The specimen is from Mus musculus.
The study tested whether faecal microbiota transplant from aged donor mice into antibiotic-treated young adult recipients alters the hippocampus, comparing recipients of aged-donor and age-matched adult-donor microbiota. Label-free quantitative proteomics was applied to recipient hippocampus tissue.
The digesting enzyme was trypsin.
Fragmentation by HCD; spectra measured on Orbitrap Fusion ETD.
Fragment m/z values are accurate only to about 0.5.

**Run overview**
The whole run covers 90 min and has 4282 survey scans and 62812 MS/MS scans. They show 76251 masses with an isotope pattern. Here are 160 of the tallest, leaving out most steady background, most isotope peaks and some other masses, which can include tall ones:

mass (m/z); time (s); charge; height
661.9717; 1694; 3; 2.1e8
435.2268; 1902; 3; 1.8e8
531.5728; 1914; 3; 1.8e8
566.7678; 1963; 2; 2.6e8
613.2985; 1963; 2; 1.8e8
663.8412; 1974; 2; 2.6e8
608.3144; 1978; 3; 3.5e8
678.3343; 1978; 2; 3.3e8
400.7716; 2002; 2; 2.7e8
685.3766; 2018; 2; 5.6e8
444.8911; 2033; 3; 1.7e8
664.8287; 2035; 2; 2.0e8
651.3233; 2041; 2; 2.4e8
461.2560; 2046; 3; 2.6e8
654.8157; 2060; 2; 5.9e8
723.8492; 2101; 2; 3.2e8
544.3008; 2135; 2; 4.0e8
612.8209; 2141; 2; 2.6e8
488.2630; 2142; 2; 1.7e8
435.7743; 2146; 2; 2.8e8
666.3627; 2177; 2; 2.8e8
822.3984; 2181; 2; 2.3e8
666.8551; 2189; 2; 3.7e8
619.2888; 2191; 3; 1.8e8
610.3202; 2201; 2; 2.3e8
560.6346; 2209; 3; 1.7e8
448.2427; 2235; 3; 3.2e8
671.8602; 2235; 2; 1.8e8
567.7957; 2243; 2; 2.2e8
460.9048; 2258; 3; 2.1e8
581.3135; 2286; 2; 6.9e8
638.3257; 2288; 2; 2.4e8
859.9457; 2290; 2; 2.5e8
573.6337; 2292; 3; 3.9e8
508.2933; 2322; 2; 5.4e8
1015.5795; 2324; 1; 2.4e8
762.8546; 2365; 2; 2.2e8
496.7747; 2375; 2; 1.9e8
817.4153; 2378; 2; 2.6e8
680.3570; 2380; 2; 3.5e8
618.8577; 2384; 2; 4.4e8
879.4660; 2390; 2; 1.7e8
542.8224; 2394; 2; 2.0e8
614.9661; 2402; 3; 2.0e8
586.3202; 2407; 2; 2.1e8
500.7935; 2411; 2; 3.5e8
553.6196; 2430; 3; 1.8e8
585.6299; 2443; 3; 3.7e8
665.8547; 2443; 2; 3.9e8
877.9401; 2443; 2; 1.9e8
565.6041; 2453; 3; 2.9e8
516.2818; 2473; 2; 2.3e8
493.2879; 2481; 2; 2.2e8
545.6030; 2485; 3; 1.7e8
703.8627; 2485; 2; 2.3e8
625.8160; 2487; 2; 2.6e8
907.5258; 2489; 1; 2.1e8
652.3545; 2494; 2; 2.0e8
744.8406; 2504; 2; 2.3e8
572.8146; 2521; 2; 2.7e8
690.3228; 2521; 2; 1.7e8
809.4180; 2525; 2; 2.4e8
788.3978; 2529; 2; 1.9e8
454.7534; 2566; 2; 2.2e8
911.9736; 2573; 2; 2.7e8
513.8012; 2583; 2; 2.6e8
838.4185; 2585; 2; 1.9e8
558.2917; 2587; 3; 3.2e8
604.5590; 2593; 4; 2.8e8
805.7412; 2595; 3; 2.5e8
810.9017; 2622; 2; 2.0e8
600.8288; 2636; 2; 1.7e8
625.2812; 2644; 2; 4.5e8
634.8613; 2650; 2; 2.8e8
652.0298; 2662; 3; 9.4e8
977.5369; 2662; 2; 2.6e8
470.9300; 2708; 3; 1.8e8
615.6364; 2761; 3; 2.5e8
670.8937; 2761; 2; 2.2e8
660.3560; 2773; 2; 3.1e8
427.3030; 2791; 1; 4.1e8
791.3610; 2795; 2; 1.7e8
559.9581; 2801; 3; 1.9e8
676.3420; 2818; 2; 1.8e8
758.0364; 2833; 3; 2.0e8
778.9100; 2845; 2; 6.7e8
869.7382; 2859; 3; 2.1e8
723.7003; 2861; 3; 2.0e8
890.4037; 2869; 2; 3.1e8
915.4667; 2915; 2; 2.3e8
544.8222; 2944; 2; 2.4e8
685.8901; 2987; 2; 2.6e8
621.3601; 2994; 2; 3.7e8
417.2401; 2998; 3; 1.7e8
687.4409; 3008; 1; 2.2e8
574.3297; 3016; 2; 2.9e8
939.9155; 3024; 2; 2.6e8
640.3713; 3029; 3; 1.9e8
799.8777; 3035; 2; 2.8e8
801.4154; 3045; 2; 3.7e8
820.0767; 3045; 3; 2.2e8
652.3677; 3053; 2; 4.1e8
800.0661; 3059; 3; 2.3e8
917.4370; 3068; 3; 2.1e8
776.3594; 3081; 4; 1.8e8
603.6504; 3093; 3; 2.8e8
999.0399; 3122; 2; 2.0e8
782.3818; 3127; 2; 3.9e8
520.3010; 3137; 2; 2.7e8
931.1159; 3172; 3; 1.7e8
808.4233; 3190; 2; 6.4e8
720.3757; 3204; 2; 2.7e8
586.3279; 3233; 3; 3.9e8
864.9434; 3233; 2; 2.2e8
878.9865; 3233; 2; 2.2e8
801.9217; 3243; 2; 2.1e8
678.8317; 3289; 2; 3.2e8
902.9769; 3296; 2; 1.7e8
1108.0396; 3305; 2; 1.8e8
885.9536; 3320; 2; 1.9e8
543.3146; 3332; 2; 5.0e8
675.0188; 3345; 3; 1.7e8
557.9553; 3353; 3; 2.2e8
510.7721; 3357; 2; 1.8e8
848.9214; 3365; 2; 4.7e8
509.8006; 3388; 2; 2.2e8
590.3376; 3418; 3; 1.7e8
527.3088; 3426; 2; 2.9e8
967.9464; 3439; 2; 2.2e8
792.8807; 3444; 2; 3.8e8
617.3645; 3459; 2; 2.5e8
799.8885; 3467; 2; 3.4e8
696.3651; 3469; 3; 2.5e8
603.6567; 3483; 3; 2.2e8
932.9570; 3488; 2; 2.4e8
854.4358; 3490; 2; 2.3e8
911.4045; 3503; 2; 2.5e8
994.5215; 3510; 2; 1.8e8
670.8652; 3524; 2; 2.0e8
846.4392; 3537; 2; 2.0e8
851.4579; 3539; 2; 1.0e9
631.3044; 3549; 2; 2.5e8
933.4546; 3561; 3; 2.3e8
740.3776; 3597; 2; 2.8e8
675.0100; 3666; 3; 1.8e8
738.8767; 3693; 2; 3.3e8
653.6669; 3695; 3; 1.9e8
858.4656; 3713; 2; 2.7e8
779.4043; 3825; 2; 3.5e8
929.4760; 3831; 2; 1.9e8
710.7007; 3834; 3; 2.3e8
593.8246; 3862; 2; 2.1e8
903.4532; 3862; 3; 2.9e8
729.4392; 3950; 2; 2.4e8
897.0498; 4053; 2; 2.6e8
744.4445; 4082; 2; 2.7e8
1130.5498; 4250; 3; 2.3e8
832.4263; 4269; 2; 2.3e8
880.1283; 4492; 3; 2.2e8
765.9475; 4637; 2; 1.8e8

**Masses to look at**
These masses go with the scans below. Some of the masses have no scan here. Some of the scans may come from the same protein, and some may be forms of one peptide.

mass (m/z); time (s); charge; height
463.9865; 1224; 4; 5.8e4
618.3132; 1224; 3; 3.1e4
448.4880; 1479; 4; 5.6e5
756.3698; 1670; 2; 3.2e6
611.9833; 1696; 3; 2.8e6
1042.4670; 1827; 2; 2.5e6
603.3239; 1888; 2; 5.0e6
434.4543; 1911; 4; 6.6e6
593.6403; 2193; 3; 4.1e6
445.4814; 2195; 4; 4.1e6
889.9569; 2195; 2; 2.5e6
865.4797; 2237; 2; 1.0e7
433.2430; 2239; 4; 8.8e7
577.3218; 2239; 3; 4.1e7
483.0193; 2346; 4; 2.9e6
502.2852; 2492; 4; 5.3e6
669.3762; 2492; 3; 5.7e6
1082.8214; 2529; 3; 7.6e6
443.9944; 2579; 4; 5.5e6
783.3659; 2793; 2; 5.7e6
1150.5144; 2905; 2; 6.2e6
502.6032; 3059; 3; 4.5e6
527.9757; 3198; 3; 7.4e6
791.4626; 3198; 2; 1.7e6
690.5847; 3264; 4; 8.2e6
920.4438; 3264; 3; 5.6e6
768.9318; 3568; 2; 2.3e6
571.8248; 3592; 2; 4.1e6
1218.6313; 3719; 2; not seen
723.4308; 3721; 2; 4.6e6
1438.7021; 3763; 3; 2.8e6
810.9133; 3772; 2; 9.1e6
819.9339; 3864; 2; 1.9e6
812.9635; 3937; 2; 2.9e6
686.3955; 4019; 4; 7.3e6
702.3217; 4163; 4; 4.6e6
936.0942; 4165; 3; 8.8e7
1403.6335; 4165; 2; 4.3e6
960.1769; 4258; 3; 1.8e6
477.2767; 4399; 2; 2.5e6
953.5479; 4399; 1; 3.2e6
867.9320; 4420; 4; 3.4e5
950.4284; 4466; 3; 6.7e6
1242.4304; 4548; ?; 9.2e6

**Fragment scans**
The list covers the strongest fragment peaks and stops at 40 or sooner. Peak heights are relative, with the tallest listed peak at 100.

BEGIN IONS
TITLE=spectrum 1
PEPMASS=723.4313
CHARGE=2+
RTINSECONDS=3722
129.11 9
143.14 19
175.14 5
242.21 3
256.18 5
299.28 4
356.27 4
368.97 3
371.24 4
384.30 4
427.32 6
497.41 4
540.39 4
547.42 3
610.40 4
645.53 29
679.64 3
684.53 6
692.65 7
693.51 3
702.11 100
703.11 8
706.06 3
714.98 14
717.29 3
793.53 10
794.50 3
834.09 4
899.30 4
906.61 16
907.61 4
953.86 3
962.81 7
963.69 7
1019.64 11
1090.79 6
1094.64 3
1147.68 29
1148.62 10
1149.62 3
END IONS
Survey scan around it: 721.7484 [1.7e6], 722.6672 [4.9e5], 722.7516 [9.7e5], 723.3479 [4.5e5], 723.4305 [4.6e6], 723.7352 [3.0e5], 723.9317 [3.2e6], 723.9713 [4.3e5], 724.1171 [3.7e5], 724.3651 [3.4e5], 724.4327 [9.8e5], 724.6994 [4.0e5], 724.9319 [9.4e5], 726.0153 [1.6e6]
Annotation: y1 +R 175.14, y7 793.53, y8 +L 906.61, y9 +I 1019.64, y10 +A 1090.79, y11 +G 1147.68, b2 +(cam)-LK 299.28, b3 +G 356.27, b4 +A 427.32, b5 +I 540.39, a1 143.14, y7 M+1 794.50, y8 M+1 907.61, y11 M+1 1148.62
ID: (cam)-LKGAILTTMLATR (likely)
Source protein: Calcium/calmodulin-dependent protein kinase type II subunit alpha (Camk2a, P11798) (or a close relative), if the peptide is right

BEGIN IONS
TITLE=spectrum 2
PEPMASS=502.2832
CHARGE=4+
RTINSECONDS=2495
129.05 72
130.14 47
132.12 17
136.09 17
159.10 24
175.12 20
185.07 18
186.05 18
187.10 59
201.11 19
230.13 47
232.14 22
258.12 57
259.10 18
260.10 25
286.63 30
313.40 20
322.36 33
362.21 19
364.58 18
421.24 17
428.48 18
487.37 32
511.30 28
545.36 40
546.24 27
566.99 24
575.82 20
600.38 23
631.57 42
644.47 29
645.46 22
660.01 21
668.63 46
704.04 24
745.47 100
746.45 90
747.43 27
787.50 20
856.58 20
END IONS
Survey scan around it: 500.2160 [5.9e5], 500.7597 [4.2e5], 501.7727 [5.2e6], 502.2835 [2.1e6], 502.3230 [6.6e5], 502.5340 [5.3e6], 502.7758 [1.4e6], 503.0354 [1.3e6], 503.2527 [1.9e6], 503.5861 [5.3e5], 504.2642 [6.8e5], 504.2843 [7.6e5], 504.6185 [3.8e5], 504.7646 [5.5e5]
Annotation: y3 +NTK 362.21, y7 787.50, y9^2+ +YA 511.30, y10^2+ +E 575.82, y12^2+ +GQ 668.63, y13^2+ +A 704.04, b2 +C(cam)V 260.10, b4 +KV 487.37, b5 +L 600.38, b8 +AGQ 856.58, y1-H2O 129.05, a2 232.14, imm Y 136.09
ID: C(cam)VKVLAGQEYAAKIINTK (near certain)
Source protein: Calcium/calmodulin-dependent protein kinase type II subunit alpha (Camk2a, P11798)

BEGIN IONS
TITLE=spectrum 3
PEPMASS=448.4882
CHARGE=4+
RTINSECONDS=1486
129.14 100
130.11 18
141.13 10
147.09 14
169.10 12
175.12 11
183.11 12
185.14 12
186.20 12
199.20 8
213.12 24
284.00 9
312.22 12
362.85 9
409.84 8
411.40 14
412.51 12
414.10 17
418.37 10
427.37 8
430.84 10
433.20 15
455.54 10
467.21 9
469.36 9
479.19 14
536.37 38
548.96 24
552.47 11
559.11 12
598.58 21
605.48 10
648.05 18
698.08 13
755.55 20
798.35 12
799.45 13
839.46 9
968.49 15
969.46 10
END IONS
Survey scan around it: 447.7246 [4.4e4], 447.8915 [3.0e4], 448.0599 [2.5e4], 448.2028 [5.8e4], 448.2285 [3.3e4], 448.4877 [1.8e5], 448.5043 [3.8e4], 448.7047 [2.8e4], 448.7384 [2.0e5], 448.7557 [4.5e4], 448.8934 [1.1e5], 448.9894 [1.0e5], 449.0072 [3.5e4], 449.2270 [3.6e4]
Annotation: y1 +R 175.12, y5^2+ 362.85, y6 +D 839.46, y7 +E 968.49, y8^2+ +K 548.96, y9^2+ +V 598.58, y10^2+ +V 648.05, y13^3+ +PDV 536.37, b2 +GK 186.20, b2-NH3 169.10, a5 469.36, y7 M+1 969.46
ID: GKPDVVVKEDEEYKR (near certain)
Source protein: Acetyl-CoA acetyltransferase, mitochondrial (Acat1, Q8QZT1)

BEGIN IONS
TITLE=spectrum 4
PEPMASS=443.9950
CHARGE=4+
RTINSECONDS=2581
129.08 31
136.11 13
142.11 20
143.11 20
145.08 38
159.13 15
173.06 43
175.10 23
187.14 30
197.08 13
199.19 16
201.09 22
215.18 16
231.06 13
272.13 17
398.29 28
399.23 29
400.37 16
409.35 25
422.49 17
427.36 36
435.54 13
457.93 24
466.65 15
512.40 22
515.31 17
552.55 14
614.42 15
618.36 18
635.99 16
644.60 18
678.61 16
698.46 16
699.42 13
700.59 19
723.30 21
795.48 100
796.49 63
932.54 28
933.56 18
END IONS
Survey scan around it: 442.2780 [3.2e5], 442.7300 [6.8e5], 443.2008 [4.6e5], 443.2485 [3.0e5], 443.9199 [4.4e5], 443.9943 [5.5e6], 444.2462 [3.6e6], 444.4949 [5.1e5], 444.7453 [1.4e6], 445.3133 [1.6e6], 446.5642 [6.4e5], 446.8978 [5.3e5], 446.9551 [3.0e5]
Annotation: y1 +R 175.10, y3 +SH 399.23, y4 +I 512.40, y5 +W 698.46, y6 +P 795.48, y6^2+ 398.29, y7 +H 932.54, y7^2+ 466.65, a1 129.08, imm W 159.13, y6 M+1 796.49, y7 M+1 933.56
ID: (carb)-ITAAEALKHPWISHR (toss-up) / ITAAEALK(carb)HPWISHR (long shot)
The site of the modification is ambiguous.
Source protein: Calcium/calmodulin-dependent protein kinase type II subunit alpha (Camk2a, P11798)

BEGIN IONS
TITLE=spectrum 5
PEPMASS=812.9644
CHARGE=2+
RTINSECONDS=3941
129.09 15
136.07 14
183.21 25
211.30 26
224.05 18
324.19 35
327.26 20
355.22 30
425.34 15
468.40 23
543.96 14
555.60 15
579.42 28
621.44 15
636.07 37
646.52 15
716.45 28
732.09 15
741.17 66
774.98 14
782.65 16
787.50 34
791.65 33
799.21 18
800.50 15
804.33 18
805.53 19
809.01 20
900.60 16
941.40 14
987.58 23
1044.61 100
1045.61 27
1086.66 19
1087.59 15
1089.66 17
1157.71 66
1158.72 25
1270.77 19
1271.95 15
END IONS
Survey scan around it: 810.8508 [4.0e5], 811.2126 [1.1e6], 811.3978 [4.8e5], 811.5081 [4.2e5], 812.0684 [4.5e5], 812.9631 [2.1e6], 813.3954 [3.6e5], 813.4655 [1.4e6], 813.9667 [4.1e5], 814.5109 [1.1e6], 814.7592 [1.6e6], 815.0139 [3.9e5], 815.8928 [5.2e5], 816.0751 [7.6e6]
Annotation: y4 579.42, y5 +H 716.45, y6 +A 787.50, y7 +L 900.60, y8 +S 987.58, y9 +G 1044.61, y10 +L 1157.71, y11 +L 1270.77, y11^2+ 636.07, y13^2+ +PI 741.17, b3 +(carb)-TPI 355.22, b4 +L 468.40, y13-H2O^2+ 732.09, b2-H2O 224.05, b6-NH3 621.44, a3 327.26, precursor-H2O^2+ 804.33, imm Y 136.07, y9 M+1 1045.61, y10 M+1 1158.72, y11 M+1 1271.95
ID: (carb)-TPILLGSLAHQIYR (very likely)
Source protein: 3-hydroxyisobutyrate dehydrogenase, mitochondrial (Hibadh, Q99L13)

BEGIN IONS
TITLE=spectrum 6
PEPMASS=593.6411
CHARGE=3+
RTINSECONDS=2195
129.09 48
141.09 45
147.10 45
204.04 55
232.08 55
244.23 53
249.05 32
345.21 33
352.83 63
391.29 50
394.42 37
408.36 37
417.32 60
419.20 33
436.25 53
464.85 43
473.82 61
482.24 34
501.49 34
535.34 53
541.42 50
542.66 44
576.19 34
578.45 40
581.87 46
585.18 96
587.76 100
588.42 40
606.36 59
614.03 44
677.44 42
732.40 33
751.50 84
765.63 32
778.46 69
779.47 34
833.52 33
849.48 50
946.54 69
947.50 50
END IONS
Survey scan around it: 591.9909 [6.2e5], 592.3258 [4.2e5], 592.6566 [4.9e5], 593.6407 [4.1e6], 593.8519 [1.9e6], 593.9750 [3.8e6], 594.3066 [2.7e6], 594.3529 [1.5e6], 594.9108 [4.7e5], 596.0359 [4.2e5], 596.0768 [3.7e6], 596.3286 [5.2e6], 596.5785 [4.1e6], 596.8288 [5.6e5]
Annotation: y1 +K 147.10, y4 +SAM 436.25, y5 +V 535.34, y6 +A 606.36, y7 +A 677.44, y8 +T 778.46, y9 +A 849.48, y10 +P 946.54, y10^2+ 473.82, b2 +C(cam)A 232.08, b3 +I 345.21, b4 +H 482.24, b6 +LH 732.40, b7 +T 833.52, b7^2+ 417.32, b15^2+ 751.50, y1-H2O 129.09, a2 204.04, b9^2+ or b15^3+ 501.49, y8 M+1 779.47, y10 M+1 947.50
ID: C(cam)AIHLHTPATAAVSAMK (near certain)
Source protein: Beta-adducin (Add2, Q9QYB8)

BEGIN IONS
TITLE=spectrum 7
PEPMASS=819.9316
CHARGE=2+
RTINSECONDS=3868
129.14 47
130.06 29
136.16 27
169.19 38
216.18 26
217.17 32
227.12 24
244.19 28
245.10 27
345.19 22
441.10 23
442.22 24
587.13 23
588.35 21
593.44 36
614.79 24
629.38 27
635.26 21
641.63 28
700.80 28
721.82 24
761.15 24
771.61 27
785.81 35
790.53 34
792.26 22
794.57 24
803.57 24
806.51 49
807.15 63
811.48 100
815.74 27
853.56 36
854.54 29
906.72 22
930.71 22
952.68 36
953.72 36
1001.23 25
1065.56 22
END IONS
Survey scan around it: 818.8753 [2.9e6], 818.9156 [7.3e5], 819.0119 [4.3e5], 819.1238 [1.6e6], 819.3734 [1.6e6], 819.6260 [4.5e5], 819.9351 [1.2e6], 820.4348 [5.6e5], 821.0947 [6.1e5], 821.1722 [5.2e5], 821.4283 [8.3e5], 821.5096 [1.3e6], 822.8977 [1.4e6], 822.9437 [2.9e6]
Annotation: y5 593.44, y7 +FI 853.56, y8 +V 952.68, y9 +L 1065.56, y1-H2O 129.14, y2-H2O 216.18, y3-H2O 345.19, b2-H2O 227.12, b4-H2O 442.22, a2 217.17
ID: LMNTNLVFIMVESK (very likely)
Source protein: Voltage-dependent calcium channel subunit alpha-2/delta-1 (Cacna2d1, O08532)

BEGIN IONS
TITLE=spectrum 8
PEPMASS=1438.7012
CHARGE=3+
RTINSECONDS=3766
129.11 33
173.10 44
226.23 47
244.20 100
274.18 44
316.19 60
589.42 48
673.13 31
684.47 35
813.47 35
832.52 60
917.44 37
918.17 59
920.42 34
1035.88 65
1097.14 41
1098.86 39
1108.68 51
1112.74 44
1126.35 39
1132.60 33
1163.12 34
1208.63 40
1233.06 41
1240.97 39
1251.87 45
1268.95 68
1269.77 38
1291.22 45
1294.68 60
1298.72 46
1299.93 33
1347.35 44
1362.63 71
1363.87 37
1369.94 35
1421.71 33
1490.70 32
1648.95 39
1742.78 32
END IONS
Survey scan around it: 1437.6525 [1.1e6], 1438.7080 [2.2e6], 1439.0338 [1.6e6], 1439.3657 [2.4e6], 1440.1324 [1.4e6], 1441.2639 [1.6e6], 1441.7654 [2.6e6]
Annotation: y2 +PK 244.20, y6 684.47, y9 +QYH 1112.74, y11 +GE 1298.72, y12 +A 1369.94, y26^2+ 1490.70, y29^2+ +DNS 1648.95, y35^3+ 1347.35, b2 +TA 173.10, b3 +T 274.18, b6 +SLD 589.42, b10 1132.60, b22^2+ 1240.97, y1-H2O 129.11, y2-H2O 226.23, b8-H2O 813.47
ID: TATSLDLEWDNSEAEAQEYKVVYSTLAGEQYHEVLVPK picked at isotope +1 (very likely)
Source protein: Tenascin-R (Tnr, Q8BYI9)

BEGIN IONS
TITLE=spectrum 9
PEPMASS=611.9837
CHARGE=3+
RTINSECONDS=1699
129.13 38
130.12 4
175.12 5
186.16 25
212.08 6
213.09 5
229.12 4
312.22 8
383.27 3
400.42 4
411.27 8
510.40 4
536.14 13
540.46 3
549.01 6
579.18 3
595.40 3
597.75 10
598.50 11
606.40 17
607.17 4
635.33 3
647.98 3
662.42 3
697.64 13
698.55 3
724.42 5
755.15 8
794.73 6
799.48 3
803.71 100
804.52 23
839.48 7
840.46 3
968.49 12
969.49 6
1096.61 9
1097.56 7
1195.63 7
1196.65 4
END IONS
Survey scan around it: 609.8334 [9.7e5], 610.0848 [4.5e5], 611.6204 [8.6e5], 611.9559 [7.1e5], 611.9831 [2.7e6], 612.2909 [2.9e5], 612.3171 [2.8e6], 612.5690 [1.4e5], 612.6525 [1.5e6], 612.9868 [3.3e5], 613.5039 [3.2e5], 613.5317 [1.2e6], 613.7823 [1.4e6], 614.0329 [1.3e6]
Compared with scan 3, the neutral mass is about 43.01 Da heavier. Recurring here: that scan's y1, y6, y7, y8^2+, y9^2+, y10^2+ and y13^3+. Shifted by that mass: that scan's b2 to 229.12.
Annotation: y1 +R 175.12, y4 +EYK 595.40, y5 +E 724.42, y6 +D 839.48, y7 +E 968.49, y8 +K 1096.61, y8^2+ 549.01, y9 +V 1195.63, y9^2+ 598.50, y10^2+ +V 647.98, y11^2+ +V 697.64, y12^2+ +D 755.15, y13^2+ +P 803.71, y13^3+ 536.14, b2 +(carb)-GK 229.12, y6-H2O^2+ 411.27, precursor-H2O^3+ 606.40, y6 M+1 840.46, y7 M+1 969.49, y8 M+1 1097.56, y9 M+1 1196.65
ID: (carb)-GKPDVVVKEDEEYKR (toss-up) / GK(carb)PDVVVKEDEEYKR (long shot)
The site of the modification is ambiguous.
Source protein: Acetyl-CoA acetyltransferase, mitochondrial (Acat1, Q8QZT1)

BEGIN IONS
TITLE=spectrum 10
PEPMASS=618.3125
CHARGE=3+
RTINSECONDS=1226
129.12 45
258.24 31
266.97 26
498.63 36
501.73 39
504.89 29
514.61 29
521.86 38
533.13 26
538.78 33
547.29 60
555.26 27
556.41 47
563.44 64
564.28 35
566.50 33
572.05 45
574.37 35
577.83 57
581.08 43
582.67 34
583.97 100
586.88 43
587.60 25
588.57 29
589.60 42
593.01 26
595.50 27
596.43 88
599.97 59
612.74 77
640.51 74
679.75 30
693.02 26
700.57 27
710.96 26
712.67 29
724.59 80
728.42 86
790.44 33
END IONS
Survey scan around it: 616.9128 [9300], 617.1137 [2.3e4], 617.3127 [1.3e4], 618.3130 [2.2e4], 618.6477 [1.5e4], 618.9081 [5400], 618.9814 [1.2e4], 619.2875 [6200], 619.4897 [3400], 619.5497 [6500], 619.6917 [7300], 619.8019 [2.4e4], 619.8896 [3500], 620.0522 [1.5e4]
Annotation: y5 574.37, y10^2+ 514.61, y11^2+ +P 563.44, b2 +HE 266.97, b6 728.42, b10^2+ 556.41, b12^2+ +PA 640.51, b14^2+ +PA 724.59, y1-H2O 129.12
ID: HEARPHPQASPAPAMQK (very likely)
Source protein: Protein bassoon (Bsn, O88737)

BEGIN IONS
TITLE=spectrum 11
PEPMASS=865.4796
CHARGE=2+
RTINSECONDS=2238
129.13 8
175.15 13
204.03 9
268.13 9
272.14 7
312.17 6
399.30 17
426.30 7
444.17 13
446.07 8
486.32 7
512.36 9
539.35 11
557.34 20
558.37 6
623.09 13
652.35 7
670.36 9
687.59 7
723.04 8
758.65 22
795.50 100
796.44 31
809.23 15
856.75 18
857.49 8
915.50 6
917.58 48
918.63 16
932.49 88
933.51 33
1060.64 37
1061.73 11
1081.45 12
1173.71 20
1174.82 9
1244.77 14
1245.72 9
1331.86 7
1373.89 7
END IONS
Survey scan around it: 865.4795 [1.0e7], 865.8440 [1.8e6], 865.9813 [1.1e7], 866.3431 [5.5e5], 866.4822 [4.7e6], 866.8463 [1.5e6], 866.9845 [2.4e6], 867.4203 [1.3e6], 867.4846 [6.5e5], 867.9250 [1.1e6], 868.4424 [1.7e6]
Annotation: y1 +R 175.15, y2 +H 312.17, y3 +S 399.30, y4 +I 512.36, y6 +PW 795.50, y7 +H 932.49, y8 +K 1060.64, y9 +L 1173.71, y10 +A 1244.77, y10^2+ 623.09, y11 +E 1373.89, y11^2+ 687.59, y12^2+ +A 723.04, y13^2+ +A 758.65, y14^2+ +T 809.23, b5 486.32, b6 +A 557.34, b7 +L 670.36, b12 1331.86, y7-NH3 915.50, b3-H2O 268.13, b6-H2O 539.35, b7-H2O 652.35, b9-H2O 917.58, precursor-H2O^2+ 856.75, b6 M+1 558.37, y6 M+1 796.44, b9-H2O M+1 918.63, y7 M+1 933.51, y8 M+1 1061.73, y9 M+1 1174.82, y10 M+1 1245.72
ID: ITAAEALKHPWISHR (near certain)
Source protein: Calcium/calmodulin-dependent protein kinase type II subunit alpha (Camk2a, P11798)

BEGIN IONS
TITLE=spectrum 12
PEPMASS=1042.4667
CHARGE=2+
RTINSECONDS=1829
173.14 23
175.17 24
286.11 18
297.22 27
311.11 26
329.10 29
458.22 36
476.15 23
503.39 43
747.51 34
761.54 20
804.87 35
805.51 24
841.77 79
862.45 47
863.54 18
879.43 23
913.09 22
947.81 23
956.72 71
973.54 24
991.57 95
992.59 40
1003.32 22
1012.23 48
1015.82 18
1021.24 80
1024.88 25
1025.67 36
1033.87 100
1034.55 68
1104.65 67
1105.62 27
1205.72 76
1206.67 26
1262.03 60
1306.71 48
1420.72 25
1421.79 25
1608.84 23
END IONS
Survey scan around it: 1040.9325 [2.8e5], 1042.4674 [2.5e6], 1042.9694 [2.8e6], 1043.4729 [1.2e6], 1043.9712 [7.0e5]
Annotation: y1 +R 175.17, y4 +TKV 503.39, y6 +ED 747.51, y7 +D 862.45, y8 +E 991.57, y9 +I 1104.65, y10 +T 1205.72, y11 +T 1306.71, y12 +N 1420.72, y13^2+ +T 761.54, y14 +S 1608.84, y14^2+ 804.87, y16^2+ +SE 913.09, y17^2+ +S 956.72, b1 +(carb)-E 173.14, b4 +SSE 476.15, b8 879.43, y8-H2O 973.54, b3-H2O 329.10, b4-H2O 458.22, precursor-H2O^2+ 1033.87, y7 M+1 863.54, y8 M+1 992.59, y9 M+1 1105.62, y10 M+1 1206.67, y12 M+1 1421.79
ID: (carb)-ESSESTNTTIEDEDTKVR (very likely)
Source protein: Calcium/calmodulin-dependent protein kinase type II subunit alpha (Camk2a, P11798)

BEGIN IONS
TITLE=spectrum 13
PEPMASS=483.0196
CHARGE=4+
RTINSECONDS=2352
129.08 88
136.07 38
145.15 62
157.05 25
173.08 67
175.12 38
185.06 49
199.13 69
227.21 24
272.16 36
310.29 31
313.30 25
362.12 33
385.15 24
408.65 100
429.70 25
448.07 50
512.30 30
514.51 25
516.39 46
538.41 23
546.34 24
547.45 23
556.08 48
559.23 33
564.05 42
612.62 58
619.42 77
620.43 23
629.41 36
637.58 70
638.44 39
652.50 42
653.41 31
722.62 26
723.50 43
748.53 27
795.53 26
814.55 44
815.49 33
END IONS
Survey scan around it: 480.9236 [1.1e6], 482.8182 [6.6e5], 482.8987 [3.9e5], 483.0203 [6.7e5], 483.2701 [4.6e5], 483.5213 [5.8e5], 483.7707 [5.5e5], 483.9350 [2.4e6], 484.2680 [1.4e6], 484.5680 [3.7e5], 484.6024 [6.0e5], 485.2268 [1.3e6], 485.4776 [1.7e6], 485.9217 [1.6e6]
Annotation: y1 +R 175.12, y4 +ISH 512.30, y6 +PW 795.53, b2 +(carb)-RI 313.30, b5-H2O 538.41
ID: (carb)-RITAAEALKHPWISHR (long shot)
Source protein: Calcium/calmodulin-dependent protein kinase type II subunit alpha (Camk2a, P11798), if the peptide is right

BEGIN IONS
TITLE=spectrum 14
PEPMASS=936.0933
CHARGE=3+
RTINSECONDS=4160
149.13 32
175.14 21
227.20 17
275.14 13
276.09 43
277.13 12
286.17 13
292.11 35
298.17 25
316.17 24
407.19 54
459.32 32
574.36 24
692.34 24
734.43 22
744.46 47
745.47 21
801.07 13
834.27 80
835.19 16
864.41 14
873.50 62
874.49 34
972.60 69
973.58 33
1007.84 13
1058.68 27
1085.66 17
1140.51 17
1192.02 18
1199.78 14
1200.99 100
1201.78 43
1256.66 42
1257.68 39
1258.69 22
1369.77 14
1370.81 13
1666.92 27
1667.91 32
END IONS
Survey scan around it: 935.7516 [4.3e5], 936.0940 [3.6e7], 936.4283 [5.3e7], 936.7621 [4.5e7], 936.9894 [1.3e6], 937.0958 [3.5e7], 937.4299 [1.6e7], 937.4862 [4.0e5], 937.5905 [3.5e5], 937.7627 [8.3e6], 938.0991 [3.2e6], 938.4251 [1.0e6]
Annotation: y1 +R 175.14, y3 +FH 459.32, y4 +D 574.36, y6 +GL 744.46, y7 +E 873.50, y8 +V 972.60, y9 +L 1085.66, y10 +N 1199.78, y11 +G 1256.66, y12 +L 1369.77, y15 +PEA 1666.92, y15^2+ 834.27, y18^2+ +AFE 1007.84, y22^2+ 1200.99, y22^3+ 801.07, b2 +MC(cam) 292.11, b3 +D 407.19, b6 +PGM 692.34, b8 +TA 864.41, b10 +FE 1140.51, b2-NH3 275.14, y6 M+1 745.47, y7 M+1 874.49, y8 M+1 973.58, y11 M+1 1257.68, y12 M+1 1370.81, y15 M+1 1667.91
ID: MC(cam)DPGMTAFEPEALGNLVEGLDFHR (near certain)
Source protein: Calcium/calmodulin-dependent protein kinase type II subunit alpha (Camk2a, P11798)

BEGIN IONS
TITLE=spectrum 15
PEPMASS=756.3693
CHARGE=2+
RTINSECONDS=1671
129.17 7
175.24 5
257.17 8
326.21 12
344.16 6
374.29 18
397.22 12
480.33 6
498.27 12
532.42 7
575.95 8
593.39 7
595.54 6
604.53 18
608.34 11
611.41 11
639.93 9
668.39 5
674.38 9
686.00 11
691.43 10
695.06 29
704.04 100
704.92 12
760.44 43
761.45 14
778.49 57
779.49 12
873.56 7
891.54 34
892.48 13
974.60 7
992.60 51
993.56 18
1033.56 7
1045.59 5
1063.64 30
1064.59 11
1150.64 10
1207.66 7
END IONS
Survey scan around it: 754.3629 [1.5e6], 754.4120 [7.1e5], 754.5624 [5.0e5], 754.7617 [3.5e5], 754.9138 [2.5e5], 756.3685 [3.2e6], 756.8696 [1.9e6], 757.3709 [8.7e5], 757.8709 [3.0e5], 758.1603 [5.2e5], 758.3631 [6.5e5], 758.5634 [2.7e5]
Annotation: y1 +R 175.24, y4 +AGA 374.29, y6 +AY 608.34, b2 +AG 129.17, b4 +AG 257.17, b5 +S 344.16, y7-H2O 778.49, y11-H2O 1150.64, y11-H2O^2+ 575.95, b5-H2O 326.21, b6-H2O 397.22, b7-H2O 498.27, b8-H2O 611.41, y7-H2O M+1 779.49
ID: AGAGSATLSM(cam)AYAGAR (toss-up)
Source protein: Malate dehydrogenase, mitochondrial (Mdh2, P08249), if the peptide is right

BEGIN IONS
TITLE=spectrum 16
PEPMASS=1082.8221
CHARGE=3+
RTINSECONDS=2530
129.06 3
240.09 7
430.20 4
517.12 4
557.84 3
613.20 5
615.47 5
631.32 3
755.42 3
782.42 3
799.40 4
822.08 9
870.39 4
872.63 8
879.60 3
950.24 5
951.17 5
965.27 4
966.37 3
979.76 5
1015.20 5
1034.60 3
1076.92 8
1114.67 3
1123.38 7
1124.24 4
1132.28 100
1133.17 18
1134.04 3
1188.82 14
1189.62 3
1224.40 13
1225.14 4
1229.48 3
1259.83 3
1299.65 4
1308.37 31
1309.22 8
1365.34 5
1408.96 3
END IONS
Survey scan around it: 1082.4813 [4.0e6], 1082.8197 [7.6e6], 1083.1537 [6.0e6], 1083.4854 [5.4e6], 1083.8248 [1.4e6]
Annotation: y8 1114.67, y8^2+ 557.84, y9 +D 1229.48, y9^2+ 615.47, y13^2+ 822.08, y14^2+ +D 879.60, y16^2+ +AE 979.76, y17^2+ +A 1015.20, y19^2+ +PH 1132.28, y20^2+ +I 1188.82, y21^2+ +A 1224.40, y22^2+ +A 1259.83, y23^2+ +P 1308.37, y23^3+ 872.63, y24^2+ +N 1365.34, y25^2+ +S 1408.96, y14-H2O^2+ 870.39, b8-H2O 782.42, precursor-H2O^3+ 1076.92
ID: (carb)-SQGDSNPAAIPHAAEDIQGDDRWMSQHNR (long shot)
Source protein: Platelet-activating factor acetylhydrolase IB subunit alpha2 (Pafah1b2, Q61206), if the peptide is right

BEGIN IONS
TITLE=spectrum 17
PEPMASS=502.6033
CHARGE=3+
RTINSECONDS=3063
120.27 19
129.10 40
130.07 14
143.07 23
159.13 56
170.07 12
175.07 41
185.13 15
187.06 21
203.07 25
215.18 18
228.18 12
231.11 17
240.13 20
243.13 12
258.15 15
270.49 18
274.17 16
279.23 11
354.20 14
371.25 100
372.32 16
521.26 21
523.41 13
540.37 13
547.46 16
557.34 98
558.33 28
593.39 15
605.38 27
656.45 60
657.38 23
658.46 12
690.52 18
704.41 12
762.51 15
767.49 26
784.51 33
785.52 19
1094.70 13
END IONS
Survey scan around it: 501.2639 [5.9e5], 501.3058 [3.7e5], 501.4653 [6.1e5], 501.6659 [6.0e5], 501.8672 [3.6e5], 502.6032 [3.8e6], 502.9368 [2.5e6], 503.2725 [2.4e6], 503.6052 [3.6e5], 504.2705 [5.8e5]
Annotation: y1 +R 175.07, y2 +V 274.17, y3 +P 371.25, y4 +W 557.34, y4^2+ 279.23, y5 +V 656.45, y6 +Q 784.51, b2 +EK 258.15, b3^2+ +F 203.07, y3-NH3 354.20, y4-NH3 540.37, b2-H2O 240.13, b5-H2O 605.38, b6-H2O 704.41, imm W 159.13, y3 M+1 372.32, y4 M+1 558.33, y5 M+1 657.38, y6 M+1 785.52
ID: EKFSMVQVWPVR (near certain)
Source protein: V-type proton ATPase catalytic subunit A (Atp6v1a, P50516)

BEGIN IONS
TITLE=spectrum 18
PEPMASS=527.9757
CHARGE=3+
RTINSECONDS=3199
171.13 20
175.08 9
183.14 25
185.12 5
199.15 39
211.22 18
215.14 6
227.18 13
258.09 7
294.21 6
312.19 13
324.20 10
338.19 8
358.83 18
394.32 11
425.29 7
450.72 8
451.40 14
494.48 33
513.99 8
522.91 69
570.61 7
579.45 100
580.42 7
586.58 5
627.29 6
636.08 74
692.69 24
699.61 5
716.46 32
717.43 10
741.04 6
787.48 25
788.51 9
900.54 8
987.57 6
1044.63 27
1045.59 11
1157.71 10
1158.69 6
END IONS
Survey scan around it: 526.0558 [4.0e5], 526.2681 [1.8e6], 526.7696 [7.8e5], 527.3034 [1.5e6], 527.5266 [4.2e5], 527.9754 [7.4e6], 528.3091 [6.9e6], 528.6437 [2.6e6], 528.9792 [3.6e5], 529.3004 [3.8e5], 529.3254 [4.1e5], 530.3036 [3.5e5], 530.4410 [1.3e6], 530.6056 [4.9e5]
Relative to scan 5, this peptide measures about 43.01 Da lighter. Recurring here: scan 5's y5, y6, y7, y8, y9, y10, y11^2+ and y13^2+. Shifted by that mass: that scan's b3 to 312.19, b4 to 425.29.
Annotation: y1 +R 175.08, y2 +Y 338.19, y3 +I 451.40, y5 +HQ 716.46, y5^2+ 358.83, y6 +A 787.48, y6^2+ 394.32, y7 +L 900.54, y7^2+ 450.72, y8 +S 987.57, y8^2+ 494.48, y9 +G 1044.63, y9^2+ 522.91, y10 +L 1157.71, y11^2+ +L 636.08, y12^2+ +I 692.69, y13^2+ +P 741.04, b2 +TP 199.15, b3 +I 312.19, b4 +L 425.29, y9-H2O^2+ 513.99, y10-H2O^2+ 570.61, b3-H2O 294.21, a2 171.13, y8-H2O^3+ or y8-NH3^3+ 324.20, y4 or y10^2+ 579.45, y5 M+1 717.43, y6 M+1 788.51, y9 M+1 1045.59, y10 M+1 1158.69
ID: TPILLGSLAHQIYR (near certain)
Source protein: 3-hydroxyisobutyrate dehydrogenase, mitochondrial (Hibadh, Q99L13)

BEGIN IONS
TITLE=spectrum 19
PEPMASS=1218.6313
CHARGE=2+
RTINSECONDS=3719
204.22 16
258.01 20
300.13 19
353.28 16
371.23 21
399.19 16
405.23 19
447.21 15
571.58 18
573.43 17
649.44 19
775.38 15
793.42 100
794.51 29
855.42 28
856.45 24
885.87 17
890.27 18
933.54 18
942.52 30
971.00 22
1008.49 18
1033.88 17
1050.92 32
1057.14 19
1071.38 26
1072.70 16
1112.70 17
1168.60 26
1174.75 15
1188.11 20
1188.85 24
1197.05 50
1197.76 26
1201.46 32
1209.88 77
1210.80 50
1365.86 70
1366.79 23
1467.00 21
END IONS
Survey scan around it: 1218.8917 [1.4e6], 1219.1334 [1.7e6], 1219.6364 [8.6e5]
Annotation: y3 +ETR 405.23, y7 855.42, y10 +AAD 1112.70, y13 +PGV 1365.86, y19^2+ 1033.88, b2 +(carb)-LT 258.01, b3 +L 371.23, b5 +YD 649.44, b9 1071.38, b10 +P 1168.60, y15-H2O^2+ 793.42, b3-H2O 353.28, a8 942.52, y14 or b14 1467.00, precursor-H2O^2+ 1209.88, y13 M+1 1366.79
ID: (carb)-LTLYDIAHTPGVAADLSHIETR (long shot)
Source protein: Malate dehydrogenase, mitochondrial (Mdh2, P08249), if the peptide is right

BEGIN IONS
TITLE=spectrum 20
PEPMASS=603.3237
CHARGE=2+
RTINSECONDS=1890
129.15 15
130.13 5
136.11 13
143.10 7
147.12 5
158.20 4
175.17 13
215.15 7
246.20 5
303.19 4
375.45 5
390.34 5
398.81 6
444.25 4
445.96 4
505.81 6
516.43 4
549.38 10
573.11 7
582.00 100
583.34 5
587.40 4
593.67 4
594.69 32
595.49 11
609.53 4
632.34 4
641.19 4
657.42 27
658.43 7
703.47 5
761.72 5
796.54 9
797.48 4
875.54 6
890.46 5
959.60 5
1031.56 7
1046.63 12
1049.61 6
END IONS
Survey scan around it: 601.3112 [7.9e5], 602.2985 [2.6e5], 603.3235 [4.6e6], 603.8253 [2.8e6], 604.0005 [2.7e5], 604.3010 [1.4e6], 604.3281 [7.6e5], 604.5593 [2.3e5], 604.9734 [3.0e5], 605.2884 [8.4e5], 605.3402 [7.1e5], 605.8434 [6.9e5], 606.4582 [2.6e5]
Annotation: y1 +R 175.17, y6 657.42, b1 +(carb)-V 143.10, b4 +SYR 549.38, b7 +PTQ 875.54, b9 +VG 1031.56, y1-NH3 158.20, y2-NH3 215.15, y7-NH3 796.54, y8-NH3 959.60, y9-NH3 1046.63, precursor-H2O^2+ 594.69, imm Y 136.11, y6 M+1 658.43, y7-NH3 M+1 797.48
ID: (carb)-VSYRPTQVGR (long shot)
Source protein: Tenascin-R (Tnr, Q8BYI9), if the peptide is right

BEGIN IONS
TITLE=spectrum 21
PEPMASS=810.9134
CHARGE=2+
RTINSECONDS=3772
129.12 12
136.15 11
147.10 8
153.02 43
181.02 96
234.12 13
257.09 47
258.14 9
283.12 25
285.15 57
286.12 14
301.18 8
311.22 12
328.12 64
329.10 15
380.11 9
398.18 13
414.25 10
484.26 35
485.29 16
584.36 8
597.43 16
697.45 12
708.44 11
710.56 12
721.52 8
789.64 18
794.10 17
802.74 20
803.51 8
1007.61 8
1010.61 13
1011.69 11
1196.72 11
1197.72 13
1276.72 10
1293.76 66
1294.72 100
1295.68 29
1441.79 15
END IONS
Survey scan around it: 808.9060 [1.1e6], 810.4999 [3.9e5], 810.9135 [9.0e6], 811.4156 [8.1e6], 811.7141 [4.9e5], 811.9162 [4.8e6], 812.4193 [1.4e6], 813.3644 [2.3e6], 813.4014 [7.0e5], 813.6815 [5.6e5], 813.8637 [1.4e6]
Annotation: y1 +K 147.10, y2 +S 234.12, y4 +SY 484.26, y5 +I 597.43, y6 +L 710.56, y8 +NW 1010.61, y10 +SV 1196.72, y11 +P 1293.76, b1 +(carb)-H 181.02, b2 +F 328.12, y1-H2O 129.12, y3-NH3 380.11, y11-NH3 1276.72, b6-NH3 708.44, b8-NH3 1007.61, a1 153.02, a6 697.45, imm Y 136.15
ID: (carb)-HFPSVNWLISYSK (very likely)
Source protein: V-type proton ATPase catalytic subunit A (Atp6v1a, P50516)

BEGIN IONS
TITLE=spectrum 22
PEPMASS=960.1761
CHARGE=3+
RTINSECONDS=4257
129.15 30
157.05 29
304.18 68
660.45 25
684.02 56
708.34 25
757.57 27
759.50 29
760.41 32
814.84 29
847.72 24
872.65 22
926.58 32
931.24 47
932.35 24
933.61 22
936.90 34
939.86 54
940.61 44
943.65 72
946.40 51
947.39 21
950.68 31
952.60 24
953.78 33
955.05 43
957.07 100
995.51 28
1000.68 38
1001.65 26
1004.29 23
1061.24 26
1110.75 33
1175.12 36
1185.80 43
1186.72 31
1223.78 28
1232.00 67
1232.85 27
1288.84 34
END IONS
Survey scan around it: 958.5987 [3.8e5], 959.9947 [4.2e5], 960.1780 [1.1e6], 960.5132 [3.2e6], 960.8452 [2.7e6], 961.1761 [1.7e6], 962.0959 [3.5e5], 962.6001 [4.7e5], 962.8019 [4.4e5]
Annotation: y6 660.45, y7 +V 759.50, y8 +I 872.65, y9 +A 943.65, y10 +G 1000.68, y12 +NA 1185.80, y14^2+ +MV 708.34, y18^2+ 931.24, y23^2+ 1232.00, b1 +(carb)-L 157.05, b2 +F 304.18, b11^2+ 684.02, b14^2+ +PMV 847.72, b16^2+ +NA 939.86, b18^2+ +GA 1004.29, y9-NH3 926.58, a1 or y1-H2O 129.15, y10 M+1 1001.65, y12 M+1 1186.72
ID: (carb)-LFLNEDDKPHNPMVNAGAIVVTSLIK (very likely)
Source protein: Glutaminase kidney isoform, mitochondrial (Gls, D3Z7P3)

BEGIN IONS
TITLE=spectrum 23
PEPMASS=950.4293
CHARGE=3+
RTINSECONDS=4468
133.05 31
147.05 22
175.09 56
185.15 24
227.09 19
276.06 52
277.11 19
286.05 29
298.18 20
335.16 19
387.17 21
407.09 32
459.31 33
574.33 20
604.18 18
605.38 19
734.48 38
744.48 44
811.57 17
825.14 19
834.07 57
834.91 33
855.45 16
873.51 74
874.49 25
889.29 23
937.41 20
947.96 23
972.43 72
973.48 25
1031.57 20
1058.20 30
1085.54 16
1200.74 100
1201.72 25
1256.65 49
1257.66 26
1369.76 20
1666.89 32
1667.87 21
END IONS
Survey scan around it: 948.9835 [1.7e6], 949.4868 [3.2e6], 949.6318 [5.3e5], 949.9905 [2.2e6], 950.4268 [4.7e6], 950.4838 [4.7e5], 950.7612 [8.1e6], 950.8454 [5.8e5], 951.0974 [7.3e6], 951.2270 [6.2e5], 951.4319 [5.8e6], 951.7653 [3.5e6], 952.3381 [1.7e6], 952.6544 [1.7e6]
Relative to scan 14, this peptide measures about 43.01 Da heavier. The peaks in common include scan 14's y7, y8, y9, y11, y12, y15, y15^2+ and y22^2+. Shifted by that mass: scan 14's b2 to 335.16.
Annotation: y3 +FHR 459.31, y4 +D 574.33, y6 +GL 744.48, y7 +E 873.51, y8 +V 972.43, y9 +L 1085.54, y11 +GN 1256.65, y12 +L 1369.76, y15 +PEA 1666.89, y15^2+ 834.07, y19^2+ 1058.20, y22^2+ +PGM 1200.74, b2 +(carb)-MC(cam) 335.16, b5 +DPG 604.18, y7-H2O 855.45, y15-H2O^2+ 825.14, b8-H2O 889.29, a1 147.05, b1 or y1 175.09, y7 M+1 874.49, y8 M+1 973.48, y11 M+1 1257.66, y15 M+1 1667.87
ID: (carb)-MC(cam)DPGMTAFEPEALGNLVEGLDFHR (very likely)
Source protein: Calcium/calmodulin-dependent protein kinase type II subunit alpha (Camk2a, P11798)

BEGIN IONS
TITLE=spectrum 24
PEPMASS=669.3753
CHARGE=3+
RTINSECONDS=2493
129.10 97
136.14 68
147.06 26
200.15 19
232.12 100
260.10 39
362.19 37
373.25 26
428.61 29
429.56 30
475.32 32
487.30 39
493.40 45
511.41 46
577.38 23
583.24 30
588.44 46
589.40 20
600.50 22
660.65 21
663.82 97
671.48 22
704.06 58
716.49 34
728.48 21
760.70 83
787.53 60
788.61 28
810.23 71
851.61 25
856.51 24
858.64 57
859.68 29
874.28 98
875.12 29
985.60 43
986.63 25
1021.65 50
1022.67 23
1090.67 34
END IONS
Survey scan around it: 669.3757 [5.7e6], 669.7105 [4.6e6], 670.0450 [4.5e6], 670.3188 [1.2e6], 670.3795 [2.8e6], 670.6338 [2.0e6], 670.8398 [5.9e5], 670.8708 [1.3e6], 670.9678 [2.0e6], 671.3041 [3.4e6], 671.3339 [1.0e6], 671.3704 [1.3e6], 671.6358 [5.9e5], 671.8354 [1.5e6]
The same neutral mass as scan 2, in a different charge state and at about the same time. Shared peaks include scan 2's b2, b4, b5, b8, y3, y7, y9^2+ and y13^2+.
Annotation: y1 +K 147.06, y3 +NT 362.19, y4 +I 475.32, y5 +I 588.44, y6 +K 716.49, y7 +A 787.53, y8 +A 858.64, y9 +Y 1021.65, y9^2+ 511.41, y13^2+ 704.06, y14^2+ +L 760.70, y15^2+ +V 810.23, y16^2+ +K 874.28, b2 +C(cam)V 260.10, b4 +KV 487.30, b5 +L 600.50, b6 +A 671.48, b7 +G 728.48, b8 +Q 856.51, b8^2+ 428.61, b9 +E 985.60, b9^2+ 493.40, y1-H2O 129.10, a2 232.12, y16^3+ or b5-NH3 583.24, imm Y 136.14, y5 M+1 589.40, y7 M+1 788.61, y8 M+1 859.68, b9 M+1 986.63, y9 M+1 1022.67
ID: C(cam)VKVLAGQEYAAKIINTK (near certain)
Source protein: Calcium/calmodulin-dependent protein kinase type II subunit alpha (Camk2a, P11798)

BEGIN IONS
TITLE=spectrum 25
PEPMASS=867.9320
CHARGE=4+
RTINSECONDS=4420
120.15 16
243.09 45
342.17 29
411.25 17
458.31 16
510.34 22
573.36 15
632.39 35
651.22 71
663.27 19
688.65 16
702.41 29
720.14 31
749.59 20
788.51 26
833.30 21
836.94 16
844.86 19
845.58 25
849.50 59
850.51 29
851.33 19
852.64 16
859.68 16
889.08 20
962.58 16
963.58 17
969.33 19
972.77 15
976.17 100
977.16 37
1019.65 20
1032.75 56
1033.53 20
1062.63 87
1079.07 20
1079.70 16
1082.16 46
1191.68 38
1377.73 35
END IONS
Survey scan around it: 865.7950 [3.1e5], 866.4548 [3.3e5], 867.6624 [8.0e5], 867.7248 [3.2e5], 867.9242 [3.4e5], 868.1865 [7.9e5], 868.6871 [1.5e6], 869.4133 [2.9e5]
Annotation: no assignments
ID: unknown

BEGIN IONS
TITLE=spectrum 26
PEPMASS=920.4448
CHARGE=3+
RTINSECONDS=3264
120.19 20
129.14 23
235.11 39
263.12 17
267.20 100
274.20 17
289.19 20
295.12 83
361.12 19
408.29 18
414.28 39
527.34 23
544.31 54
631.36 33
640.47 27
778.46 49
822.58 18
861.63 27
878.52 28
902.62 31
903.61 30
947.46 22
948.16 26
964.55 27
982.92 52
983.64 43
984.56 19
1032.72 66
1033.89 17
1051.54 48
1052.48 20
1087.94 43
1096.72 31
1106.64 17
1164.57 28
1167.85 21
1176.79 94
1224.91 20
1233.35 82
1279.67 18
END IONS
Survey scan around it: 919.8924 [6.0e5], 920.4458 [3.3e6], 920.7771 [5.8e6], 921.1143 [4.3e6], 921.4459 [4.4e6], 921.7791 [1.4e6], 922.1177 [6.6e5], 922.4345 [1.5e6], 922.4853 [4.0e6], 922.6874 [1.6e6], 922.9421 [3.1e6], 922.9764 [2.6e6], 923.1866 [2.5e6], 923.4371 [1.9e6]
Annotation: y5 544.31, y6 +S 631.36, y7 +F 778.46, y8 +W 964.55, y9 +S 1051.54, y10 +I 1164.57, y11 +D 1279.67, y11^2+ 640.47, y15^2+ 861.63, y18^2+ +AGD 982.92, y19^2+ +V 1032.72, y20^2+ +Q 1096.72, y21^2+ +C(cam) 1176.79, y22^2+ +L 1233.35, y22^3+ 822.58, b2 +FF 295.12, b3 +L 408.29, y1-H2O 129.14, y5-NH3 527.34, a2 267.20, y17^2+ or y8-NH3 947.46, imm F 120.19, y9 M+1 1052.48
ID: FFLC(cam)QVAGDAKDKDISWFSPNGEK (near certain)
Source protein: Neural cell adhesion molecule 1 (Ncam1, P13595)

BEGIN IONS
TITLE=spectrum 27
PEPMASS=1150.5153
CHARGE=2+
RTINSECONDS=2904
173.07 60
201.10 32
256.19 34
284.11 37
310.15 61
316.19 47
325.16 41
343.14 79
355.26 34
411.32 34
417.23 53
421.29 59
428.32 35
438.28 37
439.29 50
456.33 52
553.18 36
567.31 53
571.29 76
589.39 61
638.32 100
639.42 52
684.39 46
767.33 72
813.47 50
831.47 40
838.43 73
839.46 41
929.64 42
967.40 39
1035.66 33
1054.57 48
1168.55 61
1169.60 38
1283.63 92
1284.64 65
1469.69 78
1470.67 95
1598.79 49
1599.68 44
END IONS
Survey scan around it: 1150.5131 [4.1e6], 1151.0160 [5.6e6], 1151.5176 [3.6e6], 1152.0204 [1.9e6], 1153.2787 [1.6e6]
Annotation: y2 +YK 310.15, y3 +E 439.29, y4 +Q 567.31, y5 +A 638.32, y6 +E 767.33, y7 +A 838.43, y8 +E 967.40, y9 +S 1054.57, y10 +N 1168.55, y11 +D 1283.63, y12 +W 1469.69, y13 +E 1598.79, b2 +TA 173.07, b6 589.39, b8 +LE 831.47, b3-H2O 256.19, b4-H2O 343.14, b5-H2O 456.33, b6-H2O 571.29, b7-H2O 684.39, b8-H2O 813.47, y5 M+1 639.42, y7 M+1 839.46, y10 M+1 1169.60, y11 M+1 1284.64, y13 M+1 1599.68
ID: TATSLDLEWDNSEAEAQEYK (near certain)
Source protein: Tenascin-R (Tnr, Q8BYI9)

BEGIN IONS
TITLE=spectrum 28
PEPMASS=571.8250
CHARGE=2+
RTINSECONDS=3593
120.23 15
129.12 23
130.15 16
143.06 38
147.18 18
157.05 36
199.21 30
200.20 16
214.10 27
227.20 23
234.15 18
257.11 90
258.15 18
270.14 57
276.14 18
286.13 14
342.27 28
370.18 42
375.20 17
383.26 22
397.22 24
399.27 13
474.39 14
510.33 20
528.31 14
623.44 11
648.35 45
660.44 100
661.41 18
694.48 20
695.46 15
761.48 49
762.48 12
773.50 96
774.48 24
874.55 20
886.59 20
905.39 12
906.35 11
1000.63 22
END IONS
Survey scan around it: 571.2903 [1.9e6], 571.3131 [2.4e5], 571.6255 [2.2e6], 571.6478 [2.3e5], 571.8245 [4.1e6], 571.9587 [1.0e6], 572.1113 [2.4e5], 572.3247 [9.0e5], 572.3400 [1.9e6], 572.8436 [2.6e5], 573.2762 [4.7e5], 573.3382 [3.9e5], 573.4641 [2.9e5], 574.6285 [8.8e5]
Annotation: y1 +K 147.18, y2 +E 276.14, y3 +V 375.20, y4 +V 474.39, y6 +GE 660.44, y7 +L 773.50, y8 +I 886.59, y9 +N 1000.63, b1 +(carb)-V 143.06, b2 +N 257.11, b3 +I 370.18, y1-H2O 129.12, a3 342.27, y6 M+1 661.41, y7 M+1 774.48
ID: (carb)-VNILGEVVEK (very likely)
Source protein: Beta-adducin (Add2, Q9QYB8)

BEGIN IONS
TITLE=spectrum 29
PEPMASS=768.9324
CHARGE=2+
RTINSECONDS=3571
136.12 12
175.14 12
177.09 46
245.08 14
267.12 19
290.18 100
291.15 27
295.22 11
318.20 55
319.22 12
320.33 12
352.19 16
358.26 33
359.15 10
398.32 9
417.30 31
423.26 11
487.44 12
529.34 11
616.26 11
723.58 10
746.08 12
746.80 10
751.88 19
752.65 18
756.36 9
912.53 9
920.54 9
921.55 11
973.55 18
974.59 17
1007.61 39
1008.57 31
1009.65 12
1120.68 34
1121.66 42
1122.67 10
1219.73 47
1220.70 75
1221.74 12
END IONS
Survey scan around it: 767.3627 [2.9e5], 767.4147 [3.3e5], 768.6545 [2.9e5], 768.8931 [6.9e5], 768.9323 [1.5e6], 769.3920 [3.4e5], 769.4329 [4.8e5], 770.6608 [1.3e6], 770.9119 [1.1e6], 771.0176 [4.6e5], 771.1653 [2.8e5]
Annotation: y1 +R 175.14, y4 +LQI 529.34, y7 +NNY 920.54, y8 +S 1007.61, y9 +L 1120.68, y10 +V 1219.73, b2 +(cam)-FI 318.20, b3 +V 417.30, b9 1121.66, y3-H2O 398.32, a1 177.09, a2 290.18, imm Y 136.12, b9 M+1 1122.67
ID: (cam)-FIVLSNNYLQIR (likely)
Source protein: Neural cell adhesion molecule 1 (Ncam1, P13595), if the peptide is right

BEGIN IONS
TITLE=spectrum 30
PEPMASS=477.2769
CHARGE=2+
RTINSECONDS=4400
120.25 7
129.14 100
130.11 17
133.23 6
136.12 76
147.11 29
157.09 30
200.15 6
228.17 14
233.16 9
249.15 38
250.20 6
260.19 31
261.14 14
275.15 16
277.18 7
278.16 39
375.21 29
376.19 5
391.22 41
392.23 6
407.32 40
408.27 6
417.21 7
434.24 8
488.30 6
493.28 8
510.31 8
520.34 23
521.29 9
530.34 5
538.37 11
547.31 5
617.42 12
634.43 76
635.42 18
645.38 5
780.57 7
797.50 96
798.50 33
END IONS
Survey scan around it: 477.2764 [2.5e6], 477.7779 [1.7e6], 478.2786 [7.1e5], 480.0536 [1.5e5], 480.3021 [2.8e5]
Annotation: y1 +K 147.11, y2 +L 260.19, y3 +F 407.32, y4 +L 520.34, y5 +N 634.43, y6 +Y 797.50, b1 +(carb)-L 157.09, b3 +YN 434.24, b4 +L 547.31, y5-NH3 617.42, y6-NH3 780.57, b3-NH3 417.21, b4-NH3 530.34, a1 129.14, imm Y 136.12, y3 M+1 408.27, y4 M+1 521.29, y5 M+1 635.42, y6 M+1 798.50
ID: (carb)-LYNLFLK (very likely)
Source protein: Succinate--CoA ligase [ADP-forming] subunit beta, mitochondrial (Sucla2, Q9Z2I9)

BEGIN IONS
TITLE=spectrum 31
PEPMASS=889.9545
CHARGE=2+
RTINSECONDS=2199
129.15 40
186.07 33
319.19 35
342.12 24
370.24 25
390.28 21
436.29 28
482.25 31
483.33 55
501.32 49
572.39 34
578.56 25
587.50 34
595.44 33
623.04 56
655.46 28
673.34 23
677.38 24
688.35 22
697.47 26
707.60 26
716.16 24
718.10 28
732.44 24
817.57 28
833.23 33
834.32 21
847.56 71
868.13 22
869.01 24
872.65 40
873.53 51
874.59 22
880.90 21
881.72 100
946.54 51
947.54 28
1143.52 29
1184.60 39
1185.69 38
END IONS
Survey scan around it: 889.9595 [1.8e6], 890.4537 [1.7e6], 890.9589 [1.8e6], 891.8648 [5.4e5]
Same neutral mass as scan 6, in a different charge state and at about the same time. The peaks in common include that scan's b4, b6, y4, y7 and y10.
Annotation: y4 436.29, y7 +AAV 677.38, y10 +PAT 946.54, y12 +HT 1184.60, y14^2+ +HL 718.10, b4 482.25, b5 +L 595.44, b6 +H 732.44, b9^2+ +TPA 501.32, b11^2+ +TA 587.50, b12^2+ +A 623.04, b14^2+ +VS 716.16, y1-H2O 129.15, precursor-H2O^2+ 880.90, y10 M+1 947.54
ID: C(cam)AIHLHTPATAAVSAMK (near certain)
Source protein: Beta-adducin (Add2, Q9QYB8)

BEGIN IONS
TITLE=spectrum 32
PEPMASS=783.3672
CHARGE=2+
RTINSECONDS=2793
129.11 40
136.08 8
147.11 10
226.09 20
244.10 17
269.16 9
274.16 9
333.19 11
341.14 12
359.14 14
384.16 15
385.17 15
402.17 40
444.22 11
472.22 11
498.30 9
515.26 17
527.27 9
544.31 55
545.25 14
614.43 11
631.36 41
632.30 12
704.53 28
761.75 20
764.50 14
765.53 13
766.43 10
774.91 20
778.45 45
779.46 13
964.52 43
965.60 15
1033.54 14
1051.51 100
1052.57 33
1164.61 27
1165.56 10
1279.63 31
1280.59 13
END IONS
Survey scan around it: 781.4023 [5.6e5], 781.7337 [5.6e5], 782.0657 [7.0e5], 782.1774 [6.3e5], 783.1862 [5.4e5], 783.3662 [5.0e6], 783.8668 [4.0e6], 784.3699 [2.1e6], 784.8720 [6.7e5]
Compared with scan 26, the neutral mass is about 1193.59 Da lighter. The peaks in common include that scan's y5, y6, y7, y8, y9, y10 and y11.
Annotation: y1 +K 147.11, y3 +GE 333.19, y5 +PN 544.31, y6 +S 631.36, y7 +F 778.45, y8 +W 964.52, y9 +S 1051.51, y10 +I 1164.61, y11 +D 1279.63, y12^2+ +K 704.53, b3 +(carb)-DKD 402.17, b4 +I 515.26, y1-H2O 129.11, y5-NH3 527.27, y9-H2O 1033.54, b2-H2O 269.16, b3-H2O 384.16, b4-NH3 498.30, y5 M+1 545.25, y6 M+1 632.30, y7 M+1 779.46, y8 M+1 965.60, y9 M+1 1052.57, y10 M+1 1165.56, y11 M+1 1280.59
ID: (carb)-DKDISWFSPNGEK (likely)
Source protein: Neural cell adhesion molecule 1 (Ncam1, P13595), if the peptide is right

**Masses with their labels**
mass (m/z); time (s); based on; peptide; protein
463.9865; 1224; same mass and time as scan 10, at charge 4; HEARPHPQASPAPAMQK; Bsn
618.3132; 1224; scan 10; HEARPHPQASPAPAMQK; Bsn
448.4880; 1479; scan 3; GKPDVVVKEDEEYKR; Acat1
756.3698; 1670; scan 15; AGAGSATLSM(cam)AYAGAR (only a guess); Mdh2, if the peptide is right
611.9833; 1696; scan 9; (carb)-GKPDVVVKEDEEYKR (site uncertain); Acat1
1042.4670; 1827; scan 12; (carb)-ESSESTNTTIEDEDTKVR; Camk2a
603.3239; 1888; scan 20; (carb)-VSYRPTQVGR (only a guess); Tnr, if the peptide is right
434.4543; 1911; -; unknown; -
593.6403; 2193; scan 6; C(cam)AIHLHTPATAAVSAMK; Add2
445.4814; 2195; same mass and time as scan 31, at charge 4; C(cam)AIHLHTPATAAVSAMK; Add2
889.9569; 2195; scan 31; C(cam)AIHLHTPATAAVSAMK; Add2
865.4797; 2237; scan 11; ITAAEALKHPWISHR; Camk2a
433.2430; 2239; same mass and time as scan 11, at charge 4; ITAAEALKHPWISHR; Camk2a
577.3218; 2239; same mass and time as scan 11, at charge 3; ITAAEALKHPWISHR; Camk2a
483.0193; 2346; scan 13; (carb)-RITAAEALKHPWISHR (only a guess); Camk2a, if the peptide is right
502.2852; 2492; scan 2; C(cam)VKVLAGQEYAAKIINTK; Camk2a
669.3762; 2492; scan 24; C(cam)VKVLAGQEYAAKIINTK; Camk2a
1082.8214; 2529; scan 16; (carb)-SQGDSNPAAIPHAAEDIQGDDRWMSQHNR (only a guess); Pafah1b2, if the peptide is right
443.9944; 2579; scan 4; (carb)-ITAAEALKHPWISHR (site uncertain); Camk2a
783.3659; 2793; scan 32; (carb)-DKDISWFSPNGEK (uncertain); Ncam1, if the peptide is right
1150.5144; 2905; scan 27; TATSLDLEWDNSEAEAQEYK; Tnr
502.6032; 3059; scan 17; EKFSMVQVWPVR; Atp6v1a
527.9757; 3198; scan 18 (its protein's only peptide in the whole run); TPILLGSLAHQIYR; Hibadh (rests on one peptide)
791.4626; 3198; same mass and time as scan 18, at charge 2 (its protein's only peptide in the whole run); TPILLGSLAHQIYR; Hibadh (rests on one peptide)
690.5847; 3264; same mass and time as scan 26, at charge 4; FFLC(cam)QVAGDAKDKDISWFSPNGEK; Ncam1
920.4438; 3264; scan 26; FFLC(cam)QVAGDAKDKDISWFSPNGEK; Ncam1
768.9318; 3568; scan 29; (cam)-FIVLSNNYLQIR (uncertain); Ncam1, if the peptide is right
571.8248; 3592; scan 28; (carb)-VNILGEVVEK; Add2
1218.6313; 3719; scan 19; (carb)-LTLYDIAHTPGVAADLSHIETR (only a guess); Mdh2, if the peptide is right
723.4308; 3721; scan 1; (cam)-LKGAILTTMLATR (uncertain); Camk2a (or a close relative), if the peptide is right
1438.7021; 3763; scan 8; TATSLDLEWDNSEAEAQEYKVVYSTLAGEQYHEVLVPK picked at isotope +1; Tnr
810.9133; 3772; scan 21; (carb)-HFPSVNWLISYSK; Atp6v1a
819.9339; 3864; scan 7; LMNTNLVFIMVESK; Cacna2d1
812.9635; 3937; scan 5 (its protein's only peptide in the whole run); (carb)-TPILLGSLAHQIYR; Hibadh (rests on one peptide)
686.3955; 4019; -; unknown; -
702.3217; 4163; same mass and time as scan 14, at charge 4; MC(cam)DPGMTAFEPEALGNLVEGLDFHR; Camk2a
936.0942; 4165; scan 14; MC(cam)DPGMTAFEPEALGNLVEGLDFHR; Camk2a
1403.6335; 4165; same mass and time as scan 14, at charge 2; MC(cam)DPGMTAFEPEALGNLVEGLDFHR; Camk2a
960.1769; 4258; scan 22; (carb)-LFLNEDDKPHNPMVNAGAIVVTSLIK; Gls
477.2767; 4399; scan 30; (carb)-LYNLFLK; Sucla2
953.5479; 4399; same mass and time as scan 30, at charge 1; (carb)-LYNLFLK; Sucla2
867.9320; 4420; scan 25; unknown; -
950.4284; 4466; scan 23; (carb)-MC(cam)DPGMTAFEPEALGNLVEGLDFHR; Camk2a
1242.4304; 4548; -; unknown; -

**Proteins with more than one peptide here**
- Scans 2, 4, 11, 12, 14, 23 and 24: 4 peptides of Calcium/calmodulin-dependent protein kinase type II subunit alpha (Camk2a, P11798). These scans cover residues 30-47, 260-274, 329-346 and 372-396 of its 478 residues. Scans 1 and 13 may belong here too.
- Scans 6, 28 and 31: 2 peptides of Beta-adducin (Add2, Q9QYB8). These scans cover residues 188-197 and 224-240 of its 725 residues.
- Scans 8 and 27: 2 peptides of Tenascin-R (Tnr, Q8BYI9). These scans cover residues 606-643 of its 1358 residues. Scan 20 may belong here too.
- Scans 17 and 21: 2 peptides of V-type proton ATPase catalytic subunit A (Atp6v1a, P50516). These scans cover residues 201-212 and 444-456 of its 617 residues.